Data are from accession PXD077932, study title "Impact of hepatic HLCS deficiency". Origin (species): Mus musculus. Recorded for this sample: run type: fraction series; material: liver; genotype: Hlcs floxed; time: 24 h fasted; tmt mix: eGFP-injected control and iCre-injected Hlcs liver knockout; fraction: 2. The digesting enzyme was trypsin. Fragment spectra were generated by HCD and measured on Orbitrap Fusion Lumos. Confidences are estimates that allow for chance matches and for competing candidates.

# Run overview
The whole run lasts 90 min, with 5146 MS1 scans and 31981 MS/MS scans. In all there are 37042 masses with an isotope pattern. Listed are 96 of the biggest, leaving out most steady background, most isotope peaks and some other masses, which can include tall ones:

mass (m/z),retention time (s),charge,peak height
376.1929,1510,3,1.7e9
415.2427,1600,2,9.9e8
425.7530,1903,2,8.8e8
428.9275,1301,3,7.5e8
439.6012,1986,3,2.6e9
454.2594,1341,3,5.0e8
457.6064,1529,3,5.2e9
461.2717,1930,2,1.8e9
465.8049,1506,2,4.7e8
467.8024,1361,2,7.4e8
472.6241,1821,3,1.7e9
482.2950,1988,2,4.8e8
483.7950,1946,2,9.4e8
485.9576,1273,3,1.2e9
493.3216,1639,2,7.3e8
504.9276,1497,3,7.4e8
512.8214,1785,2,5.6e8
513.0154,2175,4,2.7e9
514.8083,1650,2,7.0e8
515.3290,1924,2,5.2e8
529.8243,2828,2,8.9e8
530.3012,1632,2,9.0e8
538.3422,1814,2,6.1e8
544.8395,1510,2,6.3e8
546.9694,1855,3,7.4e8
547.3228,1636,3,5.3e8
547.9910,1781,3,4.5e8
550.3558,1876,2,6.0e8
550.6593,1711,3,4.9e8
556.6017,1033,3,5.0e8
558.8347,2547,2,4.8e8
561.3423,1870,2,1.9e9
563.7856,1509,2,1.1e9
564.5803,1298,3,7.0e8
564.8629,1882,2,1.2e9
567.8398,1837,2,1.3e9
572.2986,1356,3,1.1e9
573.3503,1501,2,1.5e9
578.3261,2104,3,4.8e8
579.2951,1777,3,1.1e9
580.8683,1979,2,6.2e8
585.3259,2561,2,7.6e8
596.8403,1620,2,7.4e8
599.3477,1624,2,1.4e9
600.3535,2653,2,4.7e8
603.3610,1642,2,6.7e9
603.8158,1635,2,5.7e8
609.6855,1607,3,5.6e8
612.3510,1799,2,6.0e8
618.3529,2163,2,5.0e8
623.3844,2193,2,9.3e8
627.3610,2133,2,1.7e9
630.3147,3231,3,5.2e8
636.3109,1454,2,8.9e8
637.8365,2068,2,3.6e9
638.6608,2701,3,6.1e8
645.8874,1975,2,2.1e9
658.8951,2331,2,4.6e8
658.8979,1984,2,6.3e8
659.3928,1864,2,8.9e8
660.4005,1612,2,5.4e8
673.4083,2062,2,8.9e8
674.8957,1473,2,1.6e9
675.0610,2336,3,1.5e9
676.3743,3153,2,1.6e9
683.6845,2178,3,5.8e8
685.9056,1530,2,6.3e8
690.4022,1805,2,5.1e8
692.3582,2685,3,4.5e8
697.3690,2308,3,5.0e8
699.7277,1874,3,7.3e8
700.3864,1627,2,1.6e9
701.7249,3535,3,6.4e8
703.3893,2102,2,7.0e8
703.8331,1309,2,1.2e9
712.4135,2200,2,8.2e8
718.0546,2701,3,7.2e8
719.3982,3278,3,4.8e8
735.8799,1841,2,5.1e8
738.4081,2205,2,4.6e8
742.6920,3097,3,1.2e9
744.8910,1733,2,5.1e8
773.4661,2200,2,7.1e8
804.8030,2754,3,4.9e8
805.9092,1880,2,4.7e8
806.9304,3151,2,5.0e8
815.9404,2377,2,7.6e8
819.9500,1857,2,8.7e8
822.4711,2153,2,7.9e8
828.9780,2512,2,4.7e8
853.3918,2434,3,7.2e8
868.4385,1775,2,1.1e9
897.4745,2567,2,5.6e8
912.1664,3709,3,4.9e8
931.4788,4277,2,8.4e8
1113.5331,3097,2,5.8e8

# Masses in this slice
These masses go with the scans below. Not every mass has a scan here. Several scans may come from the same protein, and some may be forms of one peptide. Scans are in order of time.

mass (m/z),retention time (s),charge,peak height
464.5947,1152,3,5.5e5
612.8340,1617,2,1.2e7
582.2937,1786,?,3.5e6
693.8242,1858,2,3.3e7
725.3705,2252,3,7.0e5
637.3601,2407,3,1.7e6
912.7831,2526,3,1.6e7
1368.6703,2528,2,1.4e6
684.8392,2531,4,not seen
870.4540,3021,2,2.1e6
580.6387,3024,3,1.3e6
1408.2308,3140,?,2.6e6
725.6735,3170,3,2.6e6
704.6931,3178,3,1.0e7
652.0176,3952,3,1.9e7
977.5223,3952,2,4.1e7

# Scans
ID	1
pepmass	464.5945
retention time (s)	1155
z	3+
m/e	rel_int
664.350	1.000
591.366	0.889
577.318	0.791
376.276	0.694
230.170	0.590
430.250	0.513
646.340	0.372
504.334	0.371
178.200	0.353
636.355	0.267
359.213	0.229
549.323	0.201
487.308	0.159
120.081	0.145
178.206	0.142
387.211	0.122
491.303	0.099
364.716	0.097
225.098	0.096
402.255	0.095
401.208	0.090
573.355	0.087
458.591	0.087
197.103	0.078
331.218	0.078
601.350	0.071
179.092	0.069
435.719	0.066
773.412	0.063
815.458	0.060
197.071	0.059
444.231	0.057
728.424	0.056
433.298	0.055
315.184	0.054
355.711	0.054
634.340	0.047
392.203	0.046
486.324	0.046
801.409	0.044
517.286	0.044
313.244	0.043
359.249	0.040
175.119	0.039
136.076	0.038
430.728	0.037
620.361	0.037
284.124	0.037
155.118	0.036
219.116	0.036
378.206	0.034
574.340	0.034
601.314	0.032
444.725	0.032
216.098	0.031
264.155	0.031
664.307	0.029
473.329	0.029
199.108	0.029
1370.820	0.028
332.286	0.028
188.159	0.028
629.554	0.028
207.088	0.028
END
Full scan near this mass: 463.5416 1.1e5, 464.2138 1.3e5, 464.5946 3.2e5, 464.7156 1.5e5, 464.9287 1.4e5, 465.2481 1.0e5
Suggested sequence: (tmt)-EAFSHSQK(tmt)
Posterior probability: 0.99
Source protein: Trafficking protein particle complex 8 (Trappc8, A0A286YCX6)
Fragment annotation:
- immonium F, 120.08
- internal-SH-CO, 197.10
- internal-SH-H2O, 207.09
- internal-SQ, 216.10
- internal-SH, 225.10
- whole tag, 230.17
- a1, 331.22
- y4-H2O++, 355.71
- b1, 359.21
- y1-NH3, 359.25
- y4++, 364.72
- y1, 376.28
- b5-H2O++, 392.20
- b5++, 401.21
- a2, 402.26
- b2, 430.25
- b6-H2O++, 435.72
- b6++, 444.73
- p-H2O+++, 458.59
- y2-H2O, 486.32
- y2-NH3, 487.31
- y2, 504.33
- y7++, 517.29
- a3, 549.32
- y3-H2O, 573.36
- y3-NH3, 574.34
- b3, 577.32
- y3, 591.37
- a4, 636.36
- b4-H2O, 646.34
- b4, 664.35
- y4, 728.42
- a5, 773.41
- b5, 801.41
- y5, 815.46

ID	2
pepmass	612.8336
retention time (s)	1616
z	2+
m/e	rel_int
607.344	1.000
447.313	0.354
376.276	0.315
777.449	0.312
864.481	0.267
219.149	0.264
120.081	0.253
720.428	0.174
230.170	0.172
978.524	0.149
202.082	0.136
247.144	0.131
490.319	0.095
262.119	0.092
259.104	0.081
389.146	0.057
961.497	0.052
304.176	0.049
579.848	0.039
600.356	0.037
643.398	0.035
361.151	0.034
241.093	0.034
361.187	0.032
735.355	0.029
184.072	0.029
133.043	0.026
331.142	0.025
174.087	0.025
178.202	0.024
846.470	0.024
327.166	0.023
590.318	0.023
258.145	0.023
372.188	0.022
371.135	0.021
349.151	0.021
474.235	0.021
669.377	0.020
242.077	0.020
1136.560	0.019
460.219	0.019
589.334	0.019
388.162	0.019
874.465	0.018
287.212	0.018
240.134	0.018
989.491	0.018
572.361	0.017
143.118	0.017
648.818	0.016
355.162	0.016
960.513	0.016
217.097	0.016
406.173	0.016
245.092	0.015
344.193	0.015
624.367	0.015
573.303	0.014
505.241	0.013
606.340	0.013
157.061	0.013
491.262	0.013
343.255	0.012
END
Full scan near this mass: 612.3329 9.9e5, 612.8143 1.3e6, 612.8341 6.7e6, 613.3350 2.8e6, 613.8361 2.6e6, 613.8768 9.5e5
Suggested sequence: VFNSGIC(cam)AK(tmt)
Posterior probability: 0.99
Source protein: GTPase IMAP family member 4 (Gimap4, Q99JY3)
Fragment annotation:
- immonium F, 120.08
- immonium C(cam), 133.04
- internal-NS-CO, 174.09
- internal-NS-H2O, 184.07
- internal-NS, 202.08
- a2, 219.15
- whole tag, 230.17
- internal-SGI-H2O, 240.13
- internal-NSG-H2O, 241.09
- b2, 247.14
- internal-SGI, 258.15
- internal-NSG, 259.10
- internal-FN, 262.12
- internal-GIC(cam), 331.14
- internal-FNS, 349.15
- b3, 361.19
- internal-NSGI, 372.19
- y1, 376.28
- internal-FNSG, 406.17
- y2, 447.31
- b5, 505.24
- y3-H2O, 589.33
- y3-NH3, 590.32
- y3, 607.34
- y4, 720.43
- y5, 777.45
- y6-H2O, 846.47
- y6, 864.48
- y7-H2O, 960.51
- y7-NH3, 961.50
- y7, 978.52

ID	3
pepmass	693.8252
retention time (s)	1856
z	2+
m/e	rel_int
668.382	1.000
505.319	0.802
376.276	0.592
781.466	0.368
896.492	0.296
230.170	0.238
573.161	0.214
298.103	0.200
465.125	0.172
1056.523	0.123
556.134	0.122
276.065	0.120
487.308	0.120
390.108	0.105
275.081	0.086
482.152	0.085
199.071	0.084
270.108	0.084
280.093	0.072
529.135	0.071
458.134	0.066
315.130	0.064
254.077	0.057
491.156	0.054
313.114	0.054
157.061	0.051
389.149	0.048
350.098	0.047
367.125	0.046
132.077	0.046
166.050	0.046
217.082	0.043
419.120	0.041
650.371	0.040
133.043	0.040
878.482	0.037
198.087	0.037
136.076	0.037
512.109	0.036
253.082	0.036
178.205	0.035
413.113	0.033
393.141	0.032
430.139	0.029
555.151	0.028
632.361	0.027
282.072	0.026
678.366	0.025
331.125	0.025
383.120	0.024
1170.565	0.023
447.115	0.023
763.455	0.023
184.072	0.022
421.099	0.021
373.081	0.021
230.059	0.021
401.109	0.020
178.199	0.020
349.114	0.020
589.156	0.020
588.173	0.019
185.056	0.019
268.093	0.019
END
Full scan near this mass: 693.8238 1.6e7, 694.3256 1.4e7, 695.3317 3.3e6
Suggested sequence: no reliable match

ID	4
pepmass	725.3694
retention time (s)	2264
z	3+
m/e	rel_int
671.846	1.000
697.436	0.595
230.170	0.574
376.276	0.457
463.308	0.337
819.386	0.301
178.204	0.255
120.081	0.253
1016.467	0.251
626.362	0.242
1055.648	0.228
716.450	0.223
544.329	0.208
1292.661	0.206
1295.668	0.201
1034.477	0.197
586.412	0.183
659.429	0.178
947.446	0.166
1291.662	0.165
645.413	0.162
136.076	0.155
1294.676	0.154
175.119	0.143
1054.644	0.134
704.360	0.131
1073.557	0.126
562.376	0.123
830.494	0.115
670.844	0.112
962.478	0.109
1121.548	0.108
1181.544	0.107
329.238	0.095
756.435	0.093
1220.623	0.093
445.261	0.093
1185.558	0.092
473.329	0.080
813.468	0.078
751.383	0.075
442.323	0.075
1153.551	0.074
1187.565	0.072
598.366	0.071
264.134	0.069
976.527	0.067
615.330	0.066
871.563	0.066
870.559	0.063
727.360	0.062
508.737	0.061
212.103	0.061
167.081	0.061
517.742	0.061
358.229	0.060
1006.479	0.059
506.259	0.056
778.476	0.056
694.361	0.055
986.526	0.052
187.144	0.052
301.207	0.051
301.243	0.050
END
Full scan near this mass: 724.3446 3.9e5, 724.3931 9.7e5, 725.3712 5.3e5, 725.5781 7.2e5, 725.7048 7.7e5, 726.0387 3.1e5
Suggested sequence: (tmt)-QSVC(cam)DQSFYNGPVSK(tmt)
Posterior probability: 0.99
Source protein: Very long chain fatty acid elongase 6 (Elovl6, Q920L5)
Fragment annotation:
- immonium F, 120.08
- immonium Y, 136.08
- whole tag, 230.17
- b1, 358.23
- y1, 376.28
- b2, 445.26
- y2, 463.31
- b3, 544.33
- y3, 562.38
- y4, 659.43
- b4, 704.36
- y5, 716.45
- y11-NH3++, 727.36
- y6-NH3, 813.47
- b5, 819.39
- y6, 830.49
- b6, 947.45
- y7-NH3, 976.53
- a7, 1006.48
- b7-H2O, 1016.47
- b7, 1034.48
- a8, 1153.55
- b8, 1181.54

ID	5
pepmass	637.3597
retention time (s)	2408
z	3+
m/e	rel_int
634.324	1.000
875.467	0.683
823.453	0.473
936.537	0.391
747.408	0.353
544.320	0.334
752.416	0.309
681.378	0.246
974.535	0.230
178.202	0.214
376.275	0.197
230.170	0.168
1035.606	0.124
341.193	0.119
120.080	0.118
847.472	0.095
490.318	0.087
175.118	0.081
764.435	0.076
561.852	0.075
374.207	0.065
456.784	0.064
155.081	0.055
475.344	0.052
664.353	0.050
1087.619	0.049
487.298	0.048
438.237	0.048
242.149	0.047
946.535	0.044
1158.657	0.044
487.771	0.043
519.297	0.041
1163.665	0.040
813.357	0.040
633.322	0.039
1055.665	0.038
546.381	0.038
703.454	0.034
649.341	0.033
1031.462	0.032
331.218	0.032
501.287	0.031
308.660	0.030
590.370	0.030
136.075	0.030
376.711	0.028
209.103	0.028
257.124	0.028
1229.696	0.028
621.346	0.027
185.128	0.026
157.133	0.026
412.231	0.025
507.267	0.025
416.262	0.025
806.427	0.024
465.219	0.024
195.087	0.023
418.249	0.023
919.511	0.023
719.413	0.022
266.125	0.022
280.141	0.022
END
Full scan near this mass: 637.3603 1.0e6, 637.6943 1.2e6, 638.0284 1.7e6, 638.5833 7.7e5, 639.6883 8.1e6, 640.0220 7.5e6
Suggested sequence: (tmt)-TSTDLQVLAAHGAQIR
Posterior probability: 0.99
Source protein: 5'-3' exonuclease PLD4 (Pld4, Q8BG07)
Fragment annotation:
- internal-LA-CO, 157.13
- y1, 175.12
- internal-LA, 185.13
- internal-HG, 195.09
- internal-AH, 209.10
- whole tag, 230.17
- internal-LQ, 242.15
- internal-GAQ, 257.12
- internal-AHG, 266.13
- internal-AAH, 280.14
- b1, 331.22
- y6++, 341.19
- y7++, 376.71
- y8++, 412.23
- y3, 416.26
- b2, 418.25
- y4, 487.30
- b3-H2O, 501.29
- b3, 519.30
- y5, 544.32
- b4, 634.32
- y6-NH3, 664.35
- y6, 681.38
- a5, 719.41
- b5, 747.41
- y7, 752.42
- y8-NH3, 806.43
- y8, 823.45
- a6, 847.47
- b6, 875.47
- y9-NH3, 919.51
- y9, 936.54
- a7, 946.54
- b7, 974.54
- y10, 1035.61
- b8, 1087.62
- b9, 1158.66
- y11, 1163.67
- b10, 1229.70

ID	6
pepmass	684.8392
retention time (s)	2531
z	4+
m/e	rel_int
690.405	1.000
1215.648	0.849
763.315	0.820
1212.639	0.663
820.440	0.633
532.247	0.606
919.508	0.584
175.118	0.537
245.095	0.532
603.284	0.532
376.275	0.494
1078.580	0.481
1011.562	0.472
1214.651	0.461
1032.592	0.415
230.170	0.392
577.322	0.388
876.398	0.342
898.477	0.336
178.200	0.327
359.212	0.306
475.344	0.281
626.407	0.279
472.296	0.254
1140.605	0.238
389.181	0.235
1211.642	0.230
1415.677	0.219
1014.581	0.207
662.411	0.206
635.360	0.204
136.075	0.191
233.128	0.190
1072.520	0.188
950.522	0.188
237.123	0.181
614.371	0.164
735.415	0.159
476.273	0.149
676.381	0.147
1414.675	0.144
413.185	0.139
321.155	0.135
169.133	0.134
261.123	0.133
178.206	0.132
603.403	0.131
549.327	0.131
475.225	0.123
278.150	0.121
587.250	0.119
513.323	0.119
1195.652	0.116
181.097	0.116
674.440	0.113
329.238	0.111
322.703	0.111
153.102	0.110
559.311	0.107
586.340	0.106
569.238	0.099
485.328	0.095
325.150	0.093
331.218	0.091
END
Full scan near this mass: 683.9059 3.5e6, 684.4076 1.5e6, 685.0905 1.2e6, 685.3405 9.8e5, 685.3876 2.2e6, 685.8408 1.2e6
Suggested sequence: (tmt)-VM(ox)TIPYQPM(ox)PASSPVIC(cam)AGGQDR
Posterior probability: 0.99
Source protein: Poly(rC)-binding protein 1 (Pcbp1, P60335)
Fragment annotation:
- immonium Y, 136.08
- y1, 175.12
- whole tag, 230.17
- b1, 329.24
- internal-PYQ, 389.18
- internal-PM(ox)PA, 413.19
- y4, 475.23
- b2, 476.27
- b3-CH4SO, 513.32
- y5, 532.25
- a3, 549.33
- b3-H2O, 559.31
- b3, 577.32
- internal-PM(ox)PASS, 587.25
- y6, 603.28
- b4-CH4SO, 626.41
- a4, 662.41
- b4, 690.41
- y7, 763.32
- y8, 876.40
- b6, 950.52
- b7-CH4SO, 1014.58
- y10, 1072.52
- b7, 1078.58
- y14, 1414.68
- y14 M+1, 1415.68

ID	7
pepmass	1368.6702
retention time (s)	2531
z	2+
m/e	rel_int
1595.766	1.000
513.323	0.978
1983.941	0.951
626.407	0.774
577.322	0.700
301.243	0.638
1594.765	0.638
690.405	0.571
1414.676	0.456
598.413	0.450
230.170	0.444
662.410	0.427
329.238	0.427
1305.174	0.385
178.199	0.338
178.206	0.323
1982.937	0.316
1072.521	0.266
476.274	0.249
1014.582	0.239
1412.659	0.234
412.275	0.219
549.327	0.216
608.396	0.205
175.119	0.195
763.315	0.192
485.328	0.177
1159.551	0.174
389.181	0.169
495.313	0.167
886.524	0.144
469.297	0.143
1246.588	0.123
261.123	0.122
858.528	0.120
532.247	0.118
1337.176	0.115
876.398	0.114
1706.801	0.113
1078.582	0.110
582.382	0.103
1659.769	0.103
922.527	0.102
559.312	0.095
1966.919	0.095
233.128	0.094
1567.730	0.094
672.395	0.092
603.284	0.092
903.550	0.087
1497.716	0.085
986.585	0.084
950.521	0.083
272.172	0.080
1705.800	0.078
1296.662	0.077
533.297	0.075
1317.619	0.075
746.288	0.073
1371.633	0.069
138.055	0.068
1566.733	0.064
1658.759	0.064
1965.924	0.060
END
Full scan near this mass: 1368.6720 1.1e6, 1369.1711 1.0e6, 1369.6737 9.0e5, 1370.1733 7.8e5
The same neutral mass as scan 6, in a different charge state and at about the same time. The peaks in common include that scan's b7, y1, y5, y6, y7, y8, y10 and y14.
Suggested sequence: (tmt)-VM(ox)TIPYQPM(ox)PASSPVIC(cam)AGGQDR
Posterior probability: 0.99
Source protein: Poly(rC)-binding protein 1 (Pcbp1, P60335)
Fragment annotation:
- y1, 175.12
- whole tag, 230.17
- a1, 301.24
- b1, 329.24
- internal-PYQ, 389.18
- b2-CH4SO, 412.28
- b2, 476.27
- b3-CH4SO, 513.32
- y5, 532.25
- a3, 549.33
- b3-H2O, 559.31
- b3, 577.32
- y6, 603.28
- b4-CH4SO, 626.41
- a4, 662.41
- b4-H2O, 672.40
- b4, 690.41
- y7-NH3, 746.29
- y7, 763.32
- y8, 876.40
- b6-CH4SO, 886.52
- a6, 922.53
- b6, 950.52
- b7-CH4SO, 1014.58
- y10, 1072.52
- b7, 1078.58
- y11, 1159.55
- y12, 1246.59
- y13, 1317.62
- y14, 1414.68
- y15-CH4SO, 1497.72
- y16-CH4SO, 1594.77
- y16-CH4SO M+1, 1595.77
- y16, 1658.76
- y16 M+1, 1659.77
- y19-CH4SO, 1982.94

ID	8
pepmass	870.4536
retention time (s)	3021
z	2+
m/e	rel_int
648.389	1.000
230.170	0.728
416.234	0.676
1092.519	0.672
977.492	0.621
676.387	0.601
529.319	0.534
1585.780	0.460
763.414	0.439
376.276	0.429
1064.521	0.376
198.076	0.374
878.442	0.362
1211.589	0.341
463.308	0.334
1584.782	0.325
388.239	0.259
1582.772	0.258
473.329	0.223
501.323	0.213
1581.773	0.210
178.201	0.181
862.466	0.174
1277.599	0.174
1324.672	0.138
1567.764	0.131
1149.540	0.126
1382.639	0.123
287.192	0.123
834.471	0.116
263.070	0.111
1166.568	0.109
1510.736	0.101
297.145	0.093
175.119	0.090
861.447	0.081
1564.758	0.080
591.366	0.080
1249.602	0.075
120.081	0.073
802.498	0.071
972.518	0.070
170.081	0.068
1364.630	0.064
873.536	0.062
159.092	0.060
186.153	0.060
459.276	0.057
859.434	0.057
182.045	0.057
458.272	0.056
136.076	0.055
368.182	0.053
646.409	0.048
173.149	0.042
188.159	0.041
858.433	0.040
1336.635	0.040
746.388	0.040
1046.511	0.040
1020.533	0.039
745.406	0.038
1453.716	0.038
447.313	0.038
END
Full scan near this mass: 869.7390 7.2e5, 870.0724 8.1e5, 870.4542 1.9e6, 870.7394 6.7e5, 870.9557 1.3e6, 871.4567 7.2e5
Suggested sequence: (tmt)-GELFWDDGQSK(tmt)
Posterior probability: 0.99
Source protein: Sucrase-isomaltase, intestinal (Mgam, A0A571BF69)
Fragment annotation:
- immonium F, 120.08
- immonium W, 159.09
- whole tag, 230.17
- b1, 287.19
- y1, 376.28
- a2, 388.24
- b2, 416.23
- y2, 463.31
- a3, 501.32
- b3, 529.32
- y3, 591.37
- y4, 648.39
- b4, 676.39
- y5-H2O, 745.41
- y5-NH3, 746.39
- y5, 763.41
- a5, 834.47
- p-H2O++, 861.45
- b5, 862.47
- y6, 878.44
- b6, 977.49
- y7-H2O, 1046.51
- y7, 1064.52
- b7, 1092.52
- b8, 1149.54
- y8, 1211.59
- a9, 1249.60
- b9, 1277.60
- y9, 1324.67
- a10, 1336.64
- b10, 1364.63
- y10, 1453.72

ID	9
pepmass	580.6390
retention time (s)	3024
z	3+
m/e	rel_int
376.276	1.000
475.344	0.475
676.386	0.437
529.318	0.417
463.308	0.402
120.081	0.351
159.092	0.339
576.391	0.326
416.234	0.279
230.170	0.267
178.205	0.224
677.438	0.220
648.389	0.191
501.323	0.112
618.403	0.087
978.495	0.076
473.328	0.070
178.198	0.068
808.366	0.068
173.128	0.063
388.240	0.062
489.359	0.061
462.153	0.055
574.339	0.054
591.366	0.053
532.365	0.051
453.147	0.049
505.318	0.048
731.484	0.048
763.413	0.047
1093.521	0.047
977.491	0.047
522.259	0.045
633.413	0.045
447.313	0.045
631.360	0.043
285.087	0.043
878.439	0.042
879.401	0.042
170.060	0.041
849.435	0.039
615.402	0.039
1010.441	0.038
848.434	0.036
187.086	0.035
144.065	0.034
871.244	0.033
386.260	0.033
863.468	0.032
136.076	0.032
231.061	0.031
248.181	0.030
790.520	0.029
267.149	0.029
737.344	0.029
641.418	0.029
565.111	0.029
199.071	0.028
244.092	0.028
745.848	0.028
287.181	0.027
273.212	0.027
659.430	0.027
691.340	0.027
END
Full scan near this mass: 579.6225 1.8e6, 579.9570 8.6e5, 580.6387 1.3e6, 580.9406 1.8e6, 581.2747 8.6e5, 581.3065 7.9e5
Same neutral mass as scan 8, at another charge and at about the same time. Recurring here: that scan's b4, b6, y1, y2, y3, y4, y5 and y6.
Suggested sequence: (tmt)-GELFWDDGQSK(tmt)
Posterior probability: 0.99
Source protein: Sucrase-isomaltase, intestinal (Mgam, A0A571BF69)
Fragment annotation:
- immonium F, 120.08
- immonium W, 159.09
- whole tag, 230.17
- internal-DD, 231.06
- y3-H2O++, 287.18
- y1, 376.28
- a2, 388.24
- b2, 416.23
- y2, 463.31
- a3, 501.32
- b3, 529.32
- y3-NH3, 574.34
- y3, 591.37
- y4-NH3, 631.36
- y4, 648.39
- b4, 676.39
- y5, 763.41
- y6, 878.44
- b6, 977.49

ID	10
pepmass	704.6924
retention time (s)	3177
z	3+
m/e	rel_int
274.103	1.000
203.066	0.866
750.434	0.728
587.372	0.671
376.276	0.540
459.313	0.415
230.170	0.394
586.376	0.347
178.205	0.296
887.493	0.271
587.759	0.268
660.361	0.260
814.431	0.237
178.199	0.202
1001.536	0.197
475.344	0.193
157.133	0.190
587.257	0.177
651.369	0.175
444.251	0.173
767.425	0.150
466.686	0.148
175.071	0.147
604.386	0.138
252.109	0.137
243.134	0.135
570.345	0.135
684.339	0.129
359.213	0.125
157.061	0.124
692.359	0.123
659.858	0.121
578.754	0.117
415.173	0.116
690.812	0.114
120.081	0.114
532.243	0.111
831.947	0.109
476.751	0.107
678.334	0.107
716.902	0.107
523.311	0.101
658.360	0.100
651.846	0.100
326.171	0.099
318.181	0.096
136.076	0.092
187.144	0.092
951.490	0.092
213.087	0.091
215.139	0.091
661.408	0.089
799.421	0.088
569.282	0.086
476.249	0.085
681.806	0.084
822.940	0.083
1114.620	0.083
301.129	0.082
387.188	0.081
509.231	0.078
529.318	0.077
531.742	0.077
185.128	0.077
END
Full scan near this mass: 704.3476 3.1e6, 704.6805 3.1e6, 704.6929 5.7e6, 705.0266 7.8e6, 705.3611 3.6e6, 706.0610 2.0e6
Suggested sequence: SDALETLGFLNHYQM(ox)K(tmt)
Posterior probability: 0.99
Source protein: Heterogeneous nuclear ribonucleoprotein L (Hnrnpl, Q8R081)
Fragment annotation:
- immonium F, 120.08
- immonium Y, 136.08
- a2, 175.07
- b2, 203.07
- whole tag, 230.17
- b3, 274.10
- internal-LGF, 318.18
- y1, 376.28
- b4, 387.19
- internal-NHY, 415.17
- y5-CH4SO++, 444.25
- y2-CH4SO, 459.31
- y5++, 476.25
- y2, 523.31
- y3-CH4SO, 587.37
- y3, 651.37
- y4-CH4SO, 750.43
- y4, 814.43
- y5-CH4SO, 887.49
- y5, 951.49
- y6-CH4SO, 1001.54
- y7-CH4SO, 1114.62

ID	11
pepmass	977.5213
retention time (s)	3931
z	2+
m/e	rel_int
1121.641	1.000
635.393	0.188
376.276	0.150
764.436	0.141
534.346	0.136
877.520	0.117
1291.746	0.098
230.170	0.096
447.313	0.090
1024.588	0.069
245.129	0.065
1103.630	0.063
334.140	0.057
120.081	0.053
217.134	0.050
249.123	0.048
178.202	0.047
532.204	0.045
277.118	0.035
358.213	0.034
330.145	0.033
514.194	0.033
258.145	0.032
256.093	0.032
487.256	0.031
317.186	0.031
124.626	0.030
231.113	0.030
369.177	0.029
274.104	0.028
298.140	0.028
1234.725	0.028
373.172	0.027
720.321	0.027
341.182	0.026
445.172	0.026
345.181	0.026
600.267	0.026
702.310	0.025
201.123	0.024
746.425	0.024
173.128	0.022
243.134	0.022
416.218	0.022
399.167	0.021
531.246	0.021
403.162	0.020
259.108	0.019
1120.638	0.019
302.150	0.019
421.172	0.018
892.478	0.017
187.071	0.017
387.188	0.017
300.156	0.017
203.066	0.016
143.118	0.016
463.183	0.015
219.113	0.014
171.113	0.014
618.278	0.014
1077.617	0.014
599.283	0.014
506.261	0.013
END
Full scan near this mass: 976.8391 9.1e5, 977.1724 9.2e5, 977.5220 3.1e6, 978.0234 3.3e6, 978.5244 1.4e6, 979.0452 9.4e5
Suggested sequence: EFADSLGIPFLETSAK(tmt)
Posterior probability: 0.99
Source protein: Ras-related protein Rab-1A (Rab1a, P62821)
Fragment annotation:
- immonium F, 120.08
- internal-LG-CO, 143.12
- internal-LG, 171.11
- internal-SL-CO, 173.13
- internal-AD, 187.07
- internal-SL, 201.12
- internal-DS, 203.07
- internal-PF-CO, 217.13
- internal-FA, 219.11
- whole tag, 230.17
- internal-LE, 243.13
- internal-PF, 245.13
- a2, 249.12
- internal-ADS-H2O, 256.09
- internal-SLG, 258.15
- b2-H2O, 259.11
- internal-ADS, 274.10
- b2, 277.12
- b3-H2O, 330.15
- internal-FAD, 334.14
- internal-IPF, 358.21
- internal-DSLG, 373.17
- y1, 376.28
- internal-ADSL, 387.19
- internal-FADS, 421.17
- b4-H2O, 445.17
- y2, 447.31
- b4, 463.18
- internal-PFLE, 487.26
- b5-H2O, 532.20
- y3, 534.35
- y4, 635.39
- b7-H2O, 702.31
- b7, 720.32
- y5, 764.44
- y6, 877.52
- y7, 1024.59
- y8-H2O, 1103.63
- y8, 1121.64
- y9, 1234.73
- y10, 1291.75

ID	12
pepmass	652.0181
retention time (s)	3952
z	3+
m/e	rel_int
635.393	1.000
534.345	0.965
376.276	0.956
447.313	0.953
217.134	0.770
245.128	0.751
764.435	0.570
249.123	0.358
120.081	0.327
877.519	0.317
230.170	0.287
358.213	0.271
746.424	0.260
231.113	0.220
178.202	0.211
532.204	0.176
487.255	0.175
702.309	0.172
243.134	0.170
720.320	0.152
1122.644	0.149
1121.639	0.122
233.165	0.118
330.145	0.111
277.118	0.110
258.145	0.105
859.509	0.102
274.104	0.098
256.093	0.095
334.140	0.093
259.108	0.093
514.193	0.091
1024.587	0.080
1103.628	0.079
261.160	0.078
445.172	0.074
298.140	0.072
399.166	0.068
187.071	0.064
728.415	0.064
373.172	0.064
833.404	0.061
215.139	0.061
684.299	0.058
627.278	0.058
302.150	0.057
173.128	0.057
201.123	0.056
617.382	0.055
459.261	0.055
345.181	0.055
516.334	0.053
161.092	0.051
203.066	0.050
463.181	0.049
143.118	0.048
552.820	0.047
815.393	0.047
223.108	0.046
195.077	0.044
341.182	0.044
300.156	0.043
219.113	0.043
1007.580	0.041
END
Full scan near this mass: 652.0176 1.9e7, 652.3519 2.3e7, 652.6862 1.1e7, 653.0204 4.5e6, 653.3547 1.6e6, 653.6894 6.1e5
The same neutral mass as scan 11, at another charge and at about the same time. Shared peaks include scan 11's y1, y2, y3, y4, y5, y6, y7 and y8.
Suggested sequence: EFADSLGIPFLETSAK(tmt)
Posterior probability: 0.99
Source protein: Ras-related protein Rab-1A (Rab1a, P62821)
Fragment annotation:
- immonium F, 120.08
- internal-SL-CO, 173.13
- internal-AD, 187.07
- internal-SL, 201.12
- internal-DS, 203.07
- internal-LE-CO, 215.14
- internal-PF-CO, 217.13
- internal-FA, 219.11
- whole tag, 230.17
- internal-FL-CO, 233.17
- internal-LE, 243.13
- internal-PF, 245.13
- a2, 249.12
- internal-ADS-H2O, 256.09
- internal-SLG, 258.15
- b2-H2O, 259.11
- internal-FL, 261.16
- internal-ADS, 274.10
- b2, 277.12
- b3-H2O, 330.15
- internal-FAD, 334.14
- internal-IPF, 358.21
- internal-DSLG, 373.17
- y1, 376.28
- b4-H2O, 445.17
- y2, 447.31
- b4, 463.18
- internal-PFLE, 487.26
- y3-H2O, 516.33
- b5-H2O, 532.20
- y3, 534.35
- y4-H2O, 617.38
- y4, 635.39
- b7-H2O, 702.31
- b7, 720.32
- y5, 764.44
- b8-H2O, 815.39
- b8, 833.40
- y6-H2O, 859.51
- y6, 877.52
- y7, 1024.59
- y8-H2O, 1103.63
- y8, 1121.64
- y8 M+1, 1122.64

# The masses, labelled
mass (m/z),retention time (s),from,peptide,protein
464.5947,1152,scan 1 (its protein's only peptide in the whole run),(tmt)-EAFSHSQK(tmt),Trappc8 (rests on one peptide)
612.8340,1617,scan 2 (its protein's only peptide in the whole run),VFNSGIC(cam)AK(tmt),Gimap4 (rests on one peptide)
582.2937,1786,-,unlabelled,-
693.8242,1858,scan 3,unlabelled,-
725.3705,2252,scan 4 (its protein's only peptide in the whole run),(tmt)-QSVC(cam)DQSFYNGPVSK(tmt),Elovl6 (rests on one peptide)
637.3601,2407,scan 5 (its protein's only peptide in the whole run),(tmt)-TSTDLQVLAAHGAQIR,Pld4 (rests on one peptide)
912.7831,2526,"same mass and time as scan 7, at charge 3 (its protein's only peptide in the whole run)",(tmt)-VM(ox)TIPYQPM(ox)PASSPVIC(cam)AGGQDR,Pcbp1 (rests on one peptide)
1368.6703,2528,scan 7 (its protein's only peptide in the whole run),(tmt)-VM(ox)TIPYQPM(ox)PASSPVIC(cam)AGGQDR,Pcbp1 (rests on one peptide)
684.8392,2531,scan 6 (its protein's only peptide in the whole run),(tmt)-VM(ox)TIPYQPM(ox)PASSPVIC(cam)AGGQDR,Pcbp1 (rests on one peptide)
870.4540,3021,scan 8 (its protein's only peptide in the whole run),(tmt)-GELFWDDGQSK(tmt),Mgam (rests on one peptide)
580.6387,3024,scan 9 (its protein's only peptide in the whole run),(tmt)-GELFWDDGQSK(tmt),Mgam (rests on one peptide)
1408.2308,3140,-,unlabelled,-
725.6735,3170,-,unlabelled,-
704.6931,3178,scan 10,SDALETLGFLNHYQM(ox)K(tmt),Hnrnpl
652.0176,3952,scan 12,EFADSLGIPFLETSAK(tmt),Rab1a
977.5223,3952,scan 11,EFADSLGIPFLETSAK(tmt),Rab1a